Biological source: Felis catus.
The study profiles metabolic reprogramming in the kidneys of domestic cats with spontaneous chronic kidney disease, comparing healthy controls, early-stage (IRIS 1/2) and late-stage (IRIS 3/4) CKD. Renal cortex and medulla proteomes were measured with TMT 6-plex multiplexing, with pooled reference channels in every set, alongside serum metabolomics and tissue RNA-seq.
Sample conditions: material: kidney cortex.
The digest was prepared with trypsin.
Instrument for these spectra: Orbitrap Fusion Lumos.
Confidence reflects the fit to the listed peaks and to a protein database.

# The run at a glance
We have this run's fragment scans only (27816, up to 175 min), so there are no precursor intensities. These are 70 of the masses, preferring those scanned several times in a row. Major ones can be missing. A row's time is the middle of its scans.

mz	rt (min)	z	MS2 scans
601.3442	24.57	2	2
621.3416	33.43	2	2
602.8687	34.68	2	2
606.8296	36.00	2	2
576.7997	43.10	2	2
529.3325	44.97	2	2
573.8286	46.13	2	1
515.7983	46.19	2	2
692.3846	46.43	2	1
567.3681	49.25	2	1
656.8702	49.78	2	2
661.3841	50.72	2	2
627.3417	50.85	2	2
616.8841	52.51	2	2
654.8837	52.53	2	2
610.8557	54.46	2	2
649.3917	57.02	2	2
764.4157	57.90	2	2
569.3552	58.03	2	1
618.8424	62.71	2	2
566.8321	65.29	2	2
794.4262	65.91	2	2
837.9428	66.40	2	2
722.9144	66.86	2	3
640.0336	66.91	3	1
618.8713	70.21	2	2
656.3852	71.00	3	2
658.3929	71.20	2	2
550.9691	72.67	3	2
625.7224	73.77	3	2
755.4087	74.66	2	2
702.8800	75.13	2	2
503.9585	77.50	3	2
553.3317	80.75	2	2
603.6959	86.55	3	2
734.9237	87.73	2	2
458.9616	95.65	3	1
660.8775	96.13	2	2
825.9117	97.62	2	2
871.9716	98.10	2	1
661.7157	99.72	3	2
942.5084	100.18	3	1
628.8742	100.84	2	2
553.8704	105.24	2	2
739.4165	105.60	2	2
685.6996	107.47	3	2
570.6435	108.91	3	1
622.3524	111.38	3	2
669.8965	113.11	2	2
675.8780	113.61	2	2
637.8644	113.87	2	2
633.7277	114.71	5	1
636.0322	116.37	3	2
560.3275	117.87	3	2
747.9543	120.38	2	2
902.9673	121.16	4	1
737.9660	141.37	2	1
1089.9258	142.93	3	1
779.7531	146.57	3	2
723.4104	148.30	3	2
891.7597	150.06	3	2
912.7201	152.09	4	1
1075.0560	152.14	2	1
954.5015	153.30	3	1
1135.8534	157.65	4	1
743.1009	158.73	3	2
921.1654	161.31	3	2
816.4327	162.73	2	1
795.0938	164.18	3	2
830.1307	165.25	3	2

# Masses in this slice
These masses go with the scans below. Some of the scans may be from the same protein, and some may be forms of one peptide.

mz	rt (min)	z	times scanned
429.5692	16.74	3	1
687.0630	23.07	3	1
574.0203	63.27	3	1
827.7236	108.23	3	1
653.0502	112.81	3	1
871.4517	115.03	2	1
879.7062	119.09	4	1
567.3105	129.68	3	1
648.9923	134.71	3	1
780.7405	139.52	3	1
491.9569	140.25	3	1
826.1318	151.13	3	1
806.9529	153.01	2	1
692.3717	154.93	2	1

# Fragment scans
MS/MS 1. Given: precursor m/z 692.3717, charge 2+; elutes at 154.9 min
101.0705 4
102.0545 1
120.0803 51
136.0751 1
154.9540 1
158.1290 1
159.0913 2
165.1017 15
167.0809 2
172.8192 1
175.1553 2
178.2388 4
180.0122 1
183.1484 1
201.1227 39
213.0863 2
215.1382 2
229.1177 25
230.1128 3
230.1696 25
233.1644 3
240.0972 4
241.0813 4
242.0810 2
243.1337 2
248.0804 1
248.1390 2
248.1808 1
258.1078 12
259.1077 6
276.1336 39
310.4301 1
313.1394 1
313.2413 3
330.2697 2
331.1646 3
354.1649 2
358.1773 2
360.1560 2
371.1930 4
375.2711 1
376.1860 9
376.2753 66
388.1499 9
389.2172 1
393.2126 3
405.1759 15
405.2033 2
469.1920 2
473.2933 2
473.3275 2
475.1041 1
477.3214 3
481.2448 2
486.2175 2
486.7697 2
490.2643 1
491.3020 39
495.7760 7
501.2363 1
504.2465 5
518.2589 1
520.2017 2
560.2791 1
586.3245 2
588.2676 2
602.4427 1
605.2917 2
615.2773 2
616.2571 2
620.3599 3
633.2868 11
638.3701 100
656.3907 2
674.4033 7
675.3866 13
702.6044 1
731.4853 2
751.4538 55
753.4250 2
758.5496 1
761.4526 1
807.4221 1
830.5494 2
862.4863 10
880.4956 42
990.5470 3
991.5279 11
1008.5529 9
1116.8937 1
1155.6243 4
Plausible peptides:
* DIFQEIFDK[TMT6plex] - confident
Peaks accounted for:
  101.0705 imm Q
  102.0545 imm E
  120.0803 imm F
  201.1227 a2
  215.1382 internal EI-28
  229.1177 b2
  230.1128 internal QE-28
  230.1696 whole tag
  240.0972 internal QE-18
  243.1337 internal EI
  248.1390 internal FQ-28
  258.1078 internal QE
  276.1336 internal FQ
  358.1773 b3-18
  371.1930 internal QEI
  376.1860 b3
  376.2753 y1
  389.2172 internal IFQ
  405.1759 internal FQE
  473.2933 y2-18
  491.3020 y2
  495.7760 y6-18^2
  504.2465 b4
  518.2589 internal IFQE
  605.2917 a5
  615.2773 b5-18
  616.2571 b5-17
  620.3599 y3-18
  633.2868 b5
  638.3701 y3
  751.4538 y4
  862.4863 y5-18
  880.4956 y5
  990.5470 y6-18
  991.5279 y6-17
  1008.5529 y6
  1155.6243 y7

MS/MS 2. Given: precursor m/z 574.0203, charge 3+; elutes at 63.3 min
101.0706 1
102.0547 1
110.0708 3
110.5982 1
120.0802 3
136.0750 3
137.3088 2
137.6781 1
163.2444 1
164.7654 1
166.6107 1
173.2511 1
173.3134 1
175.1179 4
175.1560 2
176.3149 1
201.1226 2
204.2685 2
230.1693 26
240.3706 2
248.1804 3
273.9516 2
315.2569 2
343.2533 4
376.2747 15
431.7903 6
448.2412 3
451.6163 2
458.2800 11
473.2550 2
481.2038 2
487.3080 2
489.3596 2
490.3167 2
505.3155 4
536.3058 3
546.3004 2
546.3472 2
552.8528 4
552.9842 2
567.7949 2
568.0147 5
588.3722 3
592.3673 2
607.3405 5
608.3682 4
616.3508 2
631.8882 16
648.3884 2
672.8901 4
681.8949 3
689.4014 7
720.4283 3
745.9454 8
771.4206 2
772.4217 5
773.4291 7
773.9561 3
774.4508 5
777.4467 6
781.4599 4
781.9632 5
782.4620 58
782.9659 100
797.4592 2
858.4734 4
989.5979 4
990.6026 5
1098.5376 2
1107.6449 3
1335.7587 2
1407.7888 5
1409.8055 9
Plausible peptides:
* [TMT6plex]-LDSALEK[TMT6plex]EK[TMT6plex] - confident
Peaks accounted for:
  102.0547 imm E
  230.1693 whole tag
  315.2569 a1
  343.2533 b1
  376.2747 y1
  431.7903 y3^2
  458.2800 b2
  487.3080 y2-18
  505.3155 y2
  552.8528 y5^2
  568.0147 precursor-18^3
  588.3722 y6^2
  608.3682 b7^2
  616.3508 b4
  631.8882 y7^2
  672.8901 b8^2
  689.4014 y8^2
  858.4734 b6

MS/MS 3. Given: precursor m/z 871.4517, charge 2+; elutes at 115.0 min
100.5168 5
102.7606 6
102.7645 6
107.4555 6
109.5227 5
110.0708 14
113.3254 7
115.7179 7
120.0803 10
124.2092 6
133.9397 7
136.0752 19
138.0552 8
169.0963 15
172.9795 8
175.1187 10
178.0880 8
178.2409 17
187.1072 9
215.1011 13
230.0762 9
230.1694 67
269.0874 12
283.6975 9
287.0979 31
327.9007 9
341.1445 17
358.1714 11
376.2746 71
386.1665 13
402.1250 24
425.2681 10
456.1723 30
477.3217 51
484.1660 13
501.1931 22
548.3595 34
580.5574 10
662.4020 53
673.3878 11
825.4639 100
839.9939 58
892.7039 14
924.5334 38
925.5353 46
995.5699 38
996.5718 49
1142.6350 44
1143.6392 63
Plausible peptides:
* VDGNDVFAVYNATK[TMT6plex] - confident
Peaks accounted for:
  120.0803 imm F
  136.0752 imm Y
  187.1072 a2
  215.1011 b2
  230.0762 internal ND
  230.1694 whole tag
  287.0979 internal DGN
  358.1714 a4
  376.2746 y1
  386.1665 b4
  402.1250 internal DGND
  477.3217 y2
  484.1660 b5-17
  501.1931 b5
  548.3595 y3
  662.4020 y4
  825.4639 y5
  924.5334 y6
  995.5699 y7
  1142.6350 y8

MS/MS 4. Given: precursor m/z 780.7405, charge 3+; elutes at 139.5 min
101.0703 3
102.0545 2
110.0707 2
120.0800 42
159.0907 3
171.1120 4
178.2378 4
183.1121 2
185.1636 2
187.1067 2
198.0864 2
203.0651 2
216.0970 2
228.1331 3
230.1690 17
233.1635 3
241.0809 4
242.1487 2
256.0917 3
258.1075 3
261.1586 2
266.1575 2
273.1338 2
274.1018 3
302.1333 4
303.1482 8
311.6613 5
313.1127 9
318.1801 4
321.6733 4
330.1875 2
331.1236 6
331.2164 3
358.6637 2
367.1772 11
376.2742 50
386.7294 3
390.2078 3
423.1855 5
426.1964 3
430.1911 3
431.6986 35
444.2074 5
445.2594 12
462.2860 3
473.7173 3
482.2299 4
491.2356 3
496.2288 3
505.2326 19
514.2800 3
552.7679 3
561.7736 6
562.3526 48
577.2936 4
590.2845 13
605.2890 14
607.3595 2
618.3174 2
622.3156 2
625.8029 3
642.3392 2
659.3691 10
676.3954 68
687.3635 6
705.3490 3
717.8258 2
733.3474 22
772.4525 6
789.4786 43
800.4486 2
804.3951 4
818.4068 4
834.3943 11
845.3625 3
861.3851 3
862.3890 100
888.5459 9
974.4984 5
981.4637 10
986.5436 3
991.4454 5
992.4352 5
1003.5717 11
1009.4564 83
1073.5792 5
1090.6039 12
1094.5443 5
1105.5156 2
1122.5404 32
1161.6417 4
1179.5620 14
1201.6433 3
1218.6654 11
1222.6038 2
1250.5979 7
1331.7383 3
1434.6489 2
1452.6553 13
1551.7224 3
Plausible peptides:
* [TMT6plex]-TNC[Carbamidomethyl]QEFLGASDVINWK[TMT6plex] - confident
Peaks accounted for:
  101.0703 imm Q
  102.0545 imm E
  120.0800 imm F
  159.0907 imm W
  171.1120 internal LG
  198.0864 internal GAS-18
  203.0651 internal SD
  216.0970 internal GAS
  228.1331 internal IN
  230.1690 whole tag
  233.1635 internal FL-28
  242.1487 internal LGA
  256.0917 internal ASD-18
  258.1075 internal QE
  261.1586 internal FL
  274.1018 internal ASD
  302.1333 internal SDV
  318.1801 internal FLG
  330.1875 y3-17^2
  331.1236 internal GASD
  331.2164 b1
  376.2742 y1
  386.7294 y4-17^2
  445.2594 b2
  562.3526 y2
  577.2936 a3
  605.2890 b3
  659.3691 y3-17
  676.3954 y3
  705.3490 a4
  733.3474 b4
  772.4525 y4-17
  789.4786 y4
  834.3943 a5
  845.3625 b5-17
  862.3890 b5
  888.5459 y5
  981.4637 a6
  986.5436 y6-17
  991.4454 b6-18
  992.4352 b6-17
  1003.5717 y6
  1009.4564 b6
  1073.5792 y7-17
  1090.6039 y7
  1094.5443 a7
  1105.5156 b7-17
  1122.5404 b7
  1161.6417 y8
  1179.5620 b8
  1201.6433 y9-17
  1218.6654 y9
  1222.6038 a9
  1250.5979 b9
  1331.7383 y10
  1434.6489 b11-18
  1452.6553 b11
  1551.7224 b12

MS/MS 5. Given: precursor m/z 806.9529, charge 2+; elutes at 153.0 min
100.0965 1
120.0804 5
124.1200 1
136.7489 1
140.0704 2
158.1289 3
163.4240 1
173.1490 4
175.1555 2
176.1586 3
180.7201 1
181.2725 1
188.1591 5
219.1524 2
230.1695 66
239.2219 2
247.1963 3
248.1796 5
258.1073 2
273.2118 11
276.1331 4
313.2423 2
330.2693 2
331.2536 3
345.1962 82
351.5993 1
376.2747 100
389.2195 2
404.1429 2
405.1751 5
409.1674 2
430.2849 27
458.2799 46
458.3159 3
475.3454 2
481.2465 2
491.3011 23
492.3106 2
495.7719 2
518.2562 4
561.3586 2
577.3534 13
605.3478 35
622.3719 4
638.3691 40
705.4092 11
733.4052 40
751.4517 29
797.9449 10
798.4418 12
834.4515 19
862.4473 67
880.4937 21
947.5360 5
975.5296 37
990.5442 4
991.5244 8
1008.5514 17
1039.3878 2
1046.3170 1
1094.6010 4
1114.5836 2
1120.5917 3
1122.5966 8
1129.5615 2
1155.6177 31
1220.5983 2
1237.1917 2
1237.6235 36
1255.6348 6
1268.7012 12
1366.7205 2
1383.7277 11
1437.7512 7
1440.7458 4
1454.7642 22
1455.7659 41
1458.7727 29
Compared with scan 1, the neutral mass is about 229.16 Da heavier. The peaks in common include that scan's y1, y2, y3, y4, y5, y6 and y7. Moved by the same mass: scan 1's b2 to 458.2799, b3 to 605.3478, b4 to 733.4052, b5 to 862.4473.
Plausible peptides:
* [TMT6plex]-DIFQEIFDK[TMT6plex] - confident
Peaks accounted for:
  120.0804 imm F
  230.1695 whole tag
  258.1073 internal QE
  276.1331 internal FQ
  345.1962 b1
  376.2747 y1
  389.2195 internal IFQ
  405.1751 internal FQE
  430.2849 a2
  458.2799 b2
  491.3011 y2
  495.7719 y6-18^2
  518.2562 internal IFQE
  577.3534 a3
  605.3478 b3
  638.3691 y3
  705.4092 a4
  733.4052 b4
  751.4517 y4
  797.9449 precursor-18^2
  798.4418 precursor-17^2
  834.4515 a5
  862.4473 b5
  880.4937 y5
  947.5360 a6
  975.5296 b6
  990.5442 y6-18
  991.5244 y6-17
  1008.5514 y6
  1094.6010 a7
  1122.5966 b7
  1155.6177 y7
  1220.5983 b8-17
  1237.6235 b8
  1268.7012 y8

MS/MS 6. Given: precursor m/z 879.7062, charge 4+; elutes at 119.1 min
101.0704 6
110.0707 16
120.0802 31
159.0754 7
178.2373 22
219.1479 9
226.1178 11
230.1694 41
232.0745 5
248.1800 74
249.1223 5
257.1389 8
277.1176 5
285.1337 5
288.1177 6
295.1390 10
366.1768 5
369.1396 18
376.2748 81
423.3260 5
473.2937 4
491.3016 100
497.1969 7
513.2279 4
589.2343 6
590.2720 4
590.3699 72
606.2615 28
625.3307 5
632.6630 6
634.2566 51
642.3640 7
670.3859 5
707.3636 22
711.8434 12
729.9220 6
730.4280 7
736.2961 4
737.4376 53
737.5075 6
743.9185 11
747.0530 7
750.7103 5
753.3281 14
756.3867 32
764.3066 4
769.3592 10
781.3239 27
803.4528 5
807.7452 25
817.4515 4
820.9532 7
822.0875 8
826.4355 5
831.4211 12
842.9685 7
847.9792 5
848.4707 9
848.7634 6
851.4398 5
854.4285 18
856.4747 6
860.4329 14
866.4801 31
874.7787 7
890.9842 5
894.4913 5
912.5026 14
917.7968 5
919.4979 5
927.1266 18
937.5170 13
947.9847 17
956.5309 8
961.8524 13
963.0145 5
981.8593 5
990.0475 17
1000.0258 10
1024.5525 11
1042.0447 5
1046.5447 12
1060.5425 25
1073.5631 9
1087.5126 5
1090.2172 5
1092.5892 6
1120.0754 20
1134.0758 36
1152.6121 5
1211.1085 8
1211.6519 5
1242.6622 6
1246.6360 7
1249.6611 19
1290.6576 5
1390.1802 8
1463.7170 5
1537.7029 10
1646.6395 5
Plausible peptides:
* [TMT6plex]-QEQQ[Ammonia-loss]HFPSLDDK[TMT6plex]PQFPGASAEFVDK[TMT6plex] - unlikely
* [TMT6plex]-Q[Ammonia-loss]EQQHFPSLDDK[TMT6plex]PQFPGASAEFVDK[TMT6plex] - unlikely
* [TMT6plex]-QEQ[Ammonia-loss]QHFPSLDDK[TMT6plex]PQFPGASAEFVDK[TMT6plex] - unlikely
Localization is not certain.
Peaks accounted for, taking the likeliest candidate:
  101.0704 imm Q
  110.0707 imm H
  120.0802 imm F
  159.0754 internal AS
  226.1178 internal PQ
  230.1694 whole tag
  249.1223 internal EF-28
  257.1389 internal HF-28
  277.1176 internal EF
  285.1337 internal HF
  288.1177 internal SAE
  369.1396 internal EQQ[Ammonia-loss]
  376.2748 y1
  473.2937 y2-18
  491.3016 y2
  513.2279 internal PGASAE
  590.3699 y3
  625.3307 y10^2
  707.3636 b14^3
  711.8434 b10^2
  737.4376 y4
  756.3867 b15^3
  769.3592 b11^2
  807.7452 b17^3
  831.4211 b18^3
  848.4707 y5-18
  860.4329 b19^3
  866.4801 y5
  919.4979 y6-18
  927.1266 b21^3
  937.5170 y6
  947.9847 b12^2
  990.0475 y14^2
  1024.5525 y7
  1060.5425 b14^2
  1134.0758 b15^2
  1152.6121 y9
  1211.1085 b17^2
  1246.6360 b18^2
  1249.6611 y10
  1390.1802 b21^2
  1463.7170 b22^2
  1537.7029 b11

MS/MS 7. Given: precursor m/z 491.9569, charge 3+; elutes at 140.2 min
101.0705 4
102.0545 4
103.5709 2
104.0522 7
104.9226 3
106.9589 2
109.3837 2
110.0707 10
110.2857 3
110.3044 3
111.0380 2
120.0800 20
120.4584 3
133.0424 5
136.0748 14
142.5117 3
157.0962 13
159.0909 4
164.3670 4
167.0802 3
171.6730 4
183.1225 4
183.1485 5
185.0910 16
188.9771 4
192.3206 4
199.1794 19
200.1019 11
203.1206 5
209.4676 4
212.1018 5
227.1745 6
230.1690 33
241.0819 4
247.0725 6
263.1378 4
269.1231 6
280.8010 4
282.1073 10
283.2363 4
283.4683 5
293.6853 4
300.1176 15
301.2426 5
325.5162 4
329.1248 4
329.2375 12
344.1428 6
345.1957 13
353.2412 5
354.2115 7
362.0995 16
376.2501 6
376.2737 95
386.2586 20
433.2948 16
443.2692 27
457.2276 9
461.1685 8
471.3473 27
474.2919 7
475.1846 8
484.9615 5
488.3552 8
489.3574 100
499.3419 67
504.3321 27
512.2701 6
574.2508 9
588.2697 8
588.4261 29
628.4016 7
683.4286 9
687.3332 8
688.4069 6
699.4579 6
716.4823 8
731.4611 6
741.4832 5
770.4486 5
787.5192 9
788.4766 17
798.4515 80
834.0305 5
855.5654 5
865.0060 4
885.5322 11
Plausible peptides:
* LIDDMVAQVLK[TMT6plex] - confident
Peaks accounted for:
  101.0705 imm Q
  104.0522 imm M
  199.1794 a2
  227.1745 b2
  230.1690 whole tag
  344.1428 internal IDD
  362.0995 internal DDM
  376.2737 y1
  457.2276 b4
  461.1685 internal DDMV
  471.3473 y2-18
  475.1846 internal IDDM
  489.3574 y2
  588.2697 b5
  588.4261 y3
  687.3332 b6
  699.4579 y4-17
  716.4823 y4
  787.5192 y5

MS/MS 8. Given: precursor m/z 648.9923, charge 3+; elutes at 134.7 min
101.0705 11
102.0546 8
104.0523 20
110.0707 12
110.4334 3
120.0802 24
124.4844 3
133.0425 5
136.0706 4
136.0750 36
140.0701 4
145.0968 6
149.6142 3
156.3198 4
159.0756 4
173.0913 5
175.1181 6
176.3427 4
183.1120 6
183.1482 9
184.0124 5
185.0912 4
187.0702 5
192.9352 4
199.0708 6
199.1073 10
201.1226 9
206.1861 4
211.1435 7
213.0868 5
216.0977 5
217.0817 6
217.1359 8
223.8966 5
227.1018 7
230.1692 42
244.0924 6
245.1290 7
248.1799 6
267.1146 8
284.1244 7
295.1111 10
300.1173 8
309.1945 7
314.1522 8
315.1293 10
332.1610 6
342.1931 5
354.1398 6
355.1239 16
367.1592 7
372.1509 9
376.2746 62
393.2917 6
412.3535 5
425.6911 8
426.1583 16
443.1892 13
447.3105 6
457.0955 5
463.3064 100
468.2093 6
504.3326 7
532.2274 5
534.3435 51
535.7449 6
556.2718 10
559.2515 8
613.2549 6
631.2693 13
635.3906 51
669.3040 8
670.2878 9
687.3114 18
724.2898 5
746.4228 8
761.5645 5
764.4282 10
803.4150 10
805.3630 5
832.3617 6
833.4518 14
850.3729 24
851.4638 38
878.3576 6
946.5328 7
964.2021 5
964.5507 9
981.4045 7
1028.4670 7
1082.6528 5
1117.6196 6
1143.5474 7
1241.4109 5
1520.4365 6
Plausible peptides:
* QDQAIMYMLSETASK[TMT6plex] - confident
Peaks accounted for:
  101.0705 a1
  102.0546 imm E
  104.0523 imm M
  136.0750 imm Y
  145.0968 internal TA-28
  159.0756 internal AS
  173.0913 internal TA
  183.1120 internal LS-18
  199.0708 internal SE-18
  201.1226 internal LS
  216.0977 a2
  217.0817 internal SE
  217.1359 internal IM-28
  230.1692 whole tag
  244.0924 b2
  245.1290 internal IM
  267.1146 internal MY-28
  295.1111 internal MY
  309.1945 y4-18^2
  314.1522 internal MLS-18
  315.1293 internal DQA
  332.1610 internal MLS
  354.1398 b3-18
  355.1239 b3-17
  372.1509 b3
  376.2746 y1
  426.1583 b4-17
  443.1892 b4
  463.3064 y2
  534.3435 y3
  556.2718 b5
  635.3906 y4
  669.3040 b6-18
  670.2878 b6-17
  687.3114 b6
  746.4228 y5-18
  764.4282 y5
  832.3617 b7-18
  833.4518 y6-18
  850.3729 b7
  851.4638 y6
  946.5328 y7-18
  964.5507 y7

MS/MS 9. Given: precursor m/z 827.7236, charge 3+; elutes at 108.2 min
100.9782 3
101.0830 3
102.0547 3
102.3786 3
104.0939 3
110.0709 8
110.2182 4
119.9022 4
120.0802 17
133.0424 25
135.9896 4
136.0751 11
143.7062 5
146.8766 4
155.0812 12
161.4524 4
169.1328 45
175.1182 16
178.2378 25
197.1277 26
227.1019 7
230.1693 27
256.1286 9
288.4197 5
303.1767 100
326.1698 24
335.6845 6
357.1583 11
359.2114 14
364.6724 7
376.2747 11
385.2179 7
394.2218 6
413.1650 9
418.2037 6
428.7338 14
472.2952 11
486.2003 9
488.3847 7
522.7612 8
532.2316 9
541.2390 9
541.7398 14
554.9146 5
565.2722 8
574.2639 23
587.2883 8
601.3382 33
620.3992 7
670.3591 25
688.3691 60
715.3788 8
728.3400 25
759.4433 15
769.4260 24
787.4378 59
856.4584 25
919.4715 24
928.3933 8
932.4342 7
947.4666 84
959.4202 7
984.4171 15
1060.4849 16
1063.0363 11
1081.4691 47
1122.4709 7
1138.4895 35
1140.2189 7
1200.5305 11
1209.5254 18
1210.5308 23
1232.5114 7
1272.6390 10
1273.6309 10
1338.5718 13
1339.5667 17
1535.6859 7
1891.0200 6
Plausible peptides:
* [TMT6plex]-ELESVC[Carbamidomethyl]PVEAGPGTC[Carbamidomethyl]TFDQR - confident
Peaks accounted for:
  102.0547 imm E
  120.0802 imm F
  133.0424 imm C(cam)
  155.0812 internal GP
  169.1328 internal PV-28
  175.1182 y1
  197.1277 internal PV
  230.1693 whole tag
  256.1286 internal PGT
  303.1767 y2
  326.1698 internal PVE
  357.1583 internal VC[Carbamidomethyl]P
  359.2114 b1
  418.2037 y3
  472.2952 b2
  486.2003 internal C[Carbamidomethyl]PVE
  532.2316 y9-18^2
  541.2390 y9^2
  565.2722 y4
  601.3382 b3
  670.3591 b4-18
  688.3691 b4
  759.4433 a5
  769.4260 b5-18
  787.4378 b5
  919.4715 a6
  947.4666 b6
  984.4171 y8
  1081.4691 y9
  1138.4895 y10
  1209.5254 y11
  1210.5308 y11 iso1
  1272.6390 b9
  1338.5718 y12
  1339.5667 y12 iso1

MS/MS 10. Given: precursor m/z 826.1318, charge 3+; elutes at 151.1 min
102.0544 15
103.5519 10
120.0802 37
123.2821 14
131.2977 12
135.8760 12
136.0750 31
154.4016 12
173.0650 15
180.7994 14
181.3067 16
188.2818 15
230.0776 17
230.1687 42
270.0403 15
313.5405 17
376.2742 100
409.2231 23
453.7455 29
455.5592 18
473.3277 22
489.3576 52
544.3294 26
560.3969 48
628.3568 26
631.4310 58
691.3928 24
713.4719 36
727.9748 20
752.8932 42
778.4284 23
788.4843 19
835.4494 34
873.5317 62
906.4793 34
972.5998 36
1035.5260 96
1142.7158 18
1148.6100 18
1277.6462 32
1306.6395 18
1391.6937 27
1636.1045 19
Plausible peptides:
* [TMT6plex]-GTVGFSGAELENLVNQAALK[TMT6plex] - confident
Peaks accounted for:
  102.0544 imm E
  120.0802 imm F
  230.1687 whole tag
  376.2742 y1
  489.3576 y2
  544.3294 b4
  560.3969 y3
  631.4310 y4
  691.3928 b5
  778.4284 b6
  835.4494 b7
  873.5317 y6
  906.4793 b8
  972.5998 y7
  1035.5260 b9
  1148.6100 b10
  1277.6462 b11
  1391.6937 b12

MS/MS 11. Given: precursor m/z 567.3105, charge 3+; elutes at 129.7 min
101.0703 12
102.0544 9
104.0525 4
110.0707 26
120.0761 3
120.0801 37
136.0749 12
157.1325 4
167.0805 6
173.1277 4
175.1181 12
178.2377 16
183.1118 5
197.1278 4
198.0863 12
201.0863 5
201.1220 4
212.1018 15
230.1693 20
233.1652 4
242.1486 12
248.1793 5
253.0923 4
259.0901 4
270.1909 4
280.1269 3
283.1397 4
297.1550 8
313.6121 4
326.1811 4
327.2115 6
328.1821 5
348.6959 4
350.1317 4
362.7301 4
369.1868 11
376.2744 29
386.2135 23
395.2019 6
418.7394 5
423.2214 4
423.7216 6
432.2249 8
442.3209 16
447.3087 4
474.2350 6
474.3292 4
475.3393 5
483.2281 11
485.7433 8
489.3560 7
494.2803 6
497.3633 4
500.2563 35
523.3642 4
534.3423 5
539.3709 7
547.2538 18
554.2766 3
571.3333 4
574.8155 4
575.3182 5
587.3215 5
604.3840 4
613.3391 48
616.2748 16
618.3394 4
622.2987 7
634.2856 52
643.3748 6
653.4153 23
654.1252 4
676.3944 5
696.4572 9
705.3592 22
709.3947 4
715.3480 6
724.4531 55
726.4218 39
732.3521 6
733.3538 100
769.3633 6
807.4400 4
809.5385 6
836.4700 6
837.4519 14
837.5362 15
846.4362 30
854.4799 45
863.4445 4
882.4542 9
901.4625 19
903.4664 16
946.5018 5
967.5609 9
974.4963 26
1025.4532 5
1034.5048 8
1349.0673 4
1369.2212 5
Plausible peptides:
* [TMT6plex]-SDDSVIQLLNPNR - confident
Peaks accounted for:
  101.0703 imm Q
  175.1181 y1
  212.1018 internal NP
  230.1693 whole tag
  242.1486 internal IQ
  369.1868 y3-17
  386.2135 y3
  432.2249 b2
  483.2281 y4-17
  500.2563 y4
  547.2538 b3
  613.3391 y5
  616.2748 b4-18
  634.2856 b4
  705.3592 a5
  709.3947 y6-17
  715.3480 b5-18
  726.4218 y6
  733.3538 b5
  837.4519 y7-17
  846.4362 b6
  854.4799 y7
  946.5018 a7
  967.5609 y8
  974.4963 b7

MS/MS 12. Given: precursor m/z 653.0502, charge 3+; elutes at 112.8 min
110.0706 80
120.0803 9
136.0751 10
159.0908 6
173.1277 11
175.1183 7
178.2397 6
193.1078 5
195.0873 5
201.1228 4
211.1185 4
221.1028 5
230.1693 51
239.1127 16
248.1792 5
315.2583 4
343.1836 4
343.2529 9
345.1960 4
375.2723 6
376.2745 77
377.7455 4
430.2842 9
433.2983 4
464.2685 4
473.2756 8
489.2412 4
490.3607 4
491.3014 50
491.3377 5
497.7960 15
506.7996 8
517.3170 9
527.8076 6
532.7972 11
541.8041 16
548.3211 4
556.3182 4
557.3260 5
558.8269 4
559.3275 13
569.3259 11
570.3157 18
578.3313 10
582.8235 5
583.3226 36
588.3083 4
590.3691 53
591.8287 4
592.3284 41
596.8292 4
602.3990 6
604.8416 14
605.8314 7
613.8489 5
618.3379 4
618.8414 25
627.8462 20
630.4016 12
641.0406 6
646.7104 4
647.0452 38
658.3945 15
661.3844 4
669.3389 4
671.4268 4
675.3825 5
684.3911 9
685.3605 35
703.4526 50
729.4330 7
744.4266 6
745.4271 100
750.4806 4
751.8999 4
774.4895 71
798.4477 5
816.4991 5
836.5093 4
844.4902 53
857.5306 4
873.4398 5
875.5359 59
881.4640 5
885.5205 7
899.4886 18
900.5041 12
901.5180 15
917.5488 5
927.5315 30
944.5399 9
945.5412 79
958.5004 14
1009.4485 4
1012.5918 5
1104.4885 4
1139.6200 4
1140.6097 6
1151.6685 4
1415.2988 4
Plausible peptides:
* [TMT6plex]-LSSLDVTHTALVDK[TMT6plex] - confident
Peaks accounted for:
  110.0706 imm H
  173.1277 internal SL-28
  201.1228 internal SL
  211.1185 internal TH-28
  221.1028 internal TH-18
  230.1693 whole tag
  239.1127 internal TH
  315.2583 a1
  343.2529 b1
  376.2745 y1
  430.2842 b2
  491.3014 y2
  497.7960 y7-18^2
  506.7996 y7^2
  517.3170 b3
  532.7972 b8-18^2
  541.8041 b8^2
  548.3211 y8-18^2
  557.3260 y8^2
  583.3226 b9-18^2
  590.3691 y3
  592.3284 b9^2
  618.8414 b10-18^2
  627.8462 b10^2
  630.4016 b4
  647.0452 precursor-18^3
  675.3825 b11-18^2
  684.3911 b11^2
  703.4526 y4
  745.4271 b5
  774.4895 y5
  816.4991 a6
  844.4902 b6
  857.5306 y6-18
  875.5359 y6
  917.5488 a7
  927.5315 b7-18
  945.5412 b7
  1012.5918 y7

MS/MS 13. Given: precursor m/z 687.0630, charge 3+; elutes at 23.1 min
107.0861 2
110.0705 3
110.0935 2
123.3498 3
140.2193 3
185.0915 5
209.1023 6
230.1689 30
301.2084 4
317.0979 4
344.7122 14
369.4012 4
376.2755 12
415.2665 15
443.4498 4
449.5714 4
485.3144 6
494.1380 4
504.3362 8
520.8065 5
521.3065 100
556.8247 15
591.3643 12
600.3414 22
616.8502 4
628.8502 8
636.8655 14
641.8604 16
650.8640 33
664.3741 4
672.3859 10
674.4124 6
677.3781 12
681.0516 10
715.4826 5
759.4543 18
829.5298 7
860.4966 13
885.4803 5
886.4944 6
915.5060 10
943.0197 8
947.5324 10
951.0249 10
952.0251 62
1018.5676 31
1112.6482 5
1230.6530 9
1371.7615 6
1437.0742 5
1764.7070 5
Plausible peptides:
* [TMT6plex]-AGK[TMT6plex]NPDASTAPSQK[TMT6plex] - confident
Peaks accounted for:
  185.0915 internal PS
  230.1689 whole tag
  301.2084 b1
  344.7122 y4^2
  376.2755 y1
  415.2665 b4^2
  504.3362 y2
  521.3065 b6^2
  556.8247 b7^2
  591.3643 y3
  600.3414 b8^2
  641.8604 b9-18^2
  650.8640 b9^2
  677.3781 b10-18^2
  681.0516 precursor-18^3
  715.4826 b3
  759.4543 y5
  829.5298 b4
  860.4966 y6
  947.5324 y7
  1018.5676 y8
  1112.6482 b7
  1230.6530 y10
  1371.7615 b10

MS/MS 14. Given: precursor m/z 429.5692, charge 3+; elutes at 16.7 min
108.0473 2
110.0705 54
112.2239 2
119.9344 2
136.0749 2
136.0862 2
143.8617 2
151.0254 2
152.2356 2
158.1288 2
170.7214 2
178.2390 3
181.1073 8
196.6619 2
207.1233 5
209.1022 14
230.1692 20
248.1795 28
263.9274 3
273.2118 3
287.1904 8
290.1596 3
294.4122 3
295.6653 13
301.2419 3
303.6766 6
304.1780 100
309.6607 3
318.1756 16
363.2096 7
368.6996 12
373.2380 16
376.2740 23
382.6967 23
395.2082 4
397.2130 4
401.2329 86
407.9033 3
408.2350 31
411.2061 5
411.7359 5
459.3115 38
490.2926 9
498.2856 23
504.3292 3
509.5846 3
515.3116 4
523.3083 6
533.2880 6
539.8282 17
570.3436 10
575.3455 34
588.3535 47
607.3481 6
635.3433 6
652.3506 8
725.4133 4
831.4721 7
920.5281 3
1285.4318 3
Plausible peptides:
* [TMT6plex]-GNPHEM[Oxidation]K[TMT6plex] - confident
Peaks accounted for:
  110.0705 imm H
  230.1692 whole tag
  287.1904 b1
  309.6607 b4-17^2
  318.1756 b4^2
  363.2096 y4-64^2
  373.2380 a2
  376.2740 y1
  382.6967 b5^2
  395.2082 y4^2
  401.2329 b2
  408.2350 precursor-64^3
  459.3115 y2-64
  498.2856 b3
  523.3083 y2
  588.3535 y3-64
  607.3481 a4
  635.3433 b4
  652.3506 y3
  725.4133 y4-64

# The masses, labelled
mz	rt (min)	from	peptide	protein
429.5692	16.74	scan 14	[TMT6plex]-GNPHEM[Oxidation]K[TMT6plex]	NDUFA10
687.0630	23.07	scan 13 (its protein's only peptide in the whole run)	[TMT6plex]-AGK[TMT6plex]NPDASTAPSQK[TMT6plex]	H1-8 (rests on one peptide)
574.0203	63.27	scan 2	[TMT6plex]-LDSALEK[TMT6plex]EK[TMT6plex]	AFG3L2
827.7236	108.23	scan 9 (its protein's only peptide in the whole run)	[TMT6plex]-ELESVC[Carbamidomethyl]PVEAGPGTC[Carbamidomethyl]TFDQR	PDE12 (rests on one peptide)
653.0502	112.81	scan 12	[TMT6plex]-LSSLDVTHTALVDK[TMT6plex]	GLYAT
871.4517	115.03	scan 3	VDGNDVFAVYNATK[TMT6plex]	TMEM91
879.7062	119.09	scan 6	[TMT6plex]-QEQQ[Ammonia-loss]HFPSLDDK[TMT6plex]PQFPGASAEFVDK[TMT6plex] (only a guess)	TMEM91, if the peptide is right
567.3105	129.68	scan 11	[TMT6plex]-SDDSVIQLLNPNR	CADM1
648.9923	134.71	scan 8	QDQAIMYMLSETASK[TMT6plex]	GLYAT
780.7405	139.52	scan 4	[TMT6plex]-TNC[Carbamidomethyl]QEFLGASDVINWK[TMT6plex]	GLYAT
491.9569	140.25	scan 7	LIDDMVAQVLK[TMT6plex]	IDH2
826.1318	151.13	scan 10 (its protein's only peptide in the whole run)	[TMT6plex]-GTVGFSGAELENLVNQAALK[TMT6plex]	YME1L1 (rests on one peptide)
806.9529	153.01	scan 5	[TMT6plex]-DIFQEIFDK[TMT6plex]	IDH2
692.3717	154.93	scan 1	DIFQEIFDK[TMT6plex]	IDH2

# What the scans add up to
- Scans 1, 5 and 7: 2 peptides of Isocitrate dehydrogenase [NADP] (IDH2, A0ABI7YM89). These scans cover residues 264-272 and 289-299 of its 452 residues.
- Scans 4, 8 and 12: 3 peptides of Glycine N-acyltransferase-like protein (GLYAT, A0ABI7YFY7). These scans cover residues 83-98, 127-141 and 169-182 of its 295 residues.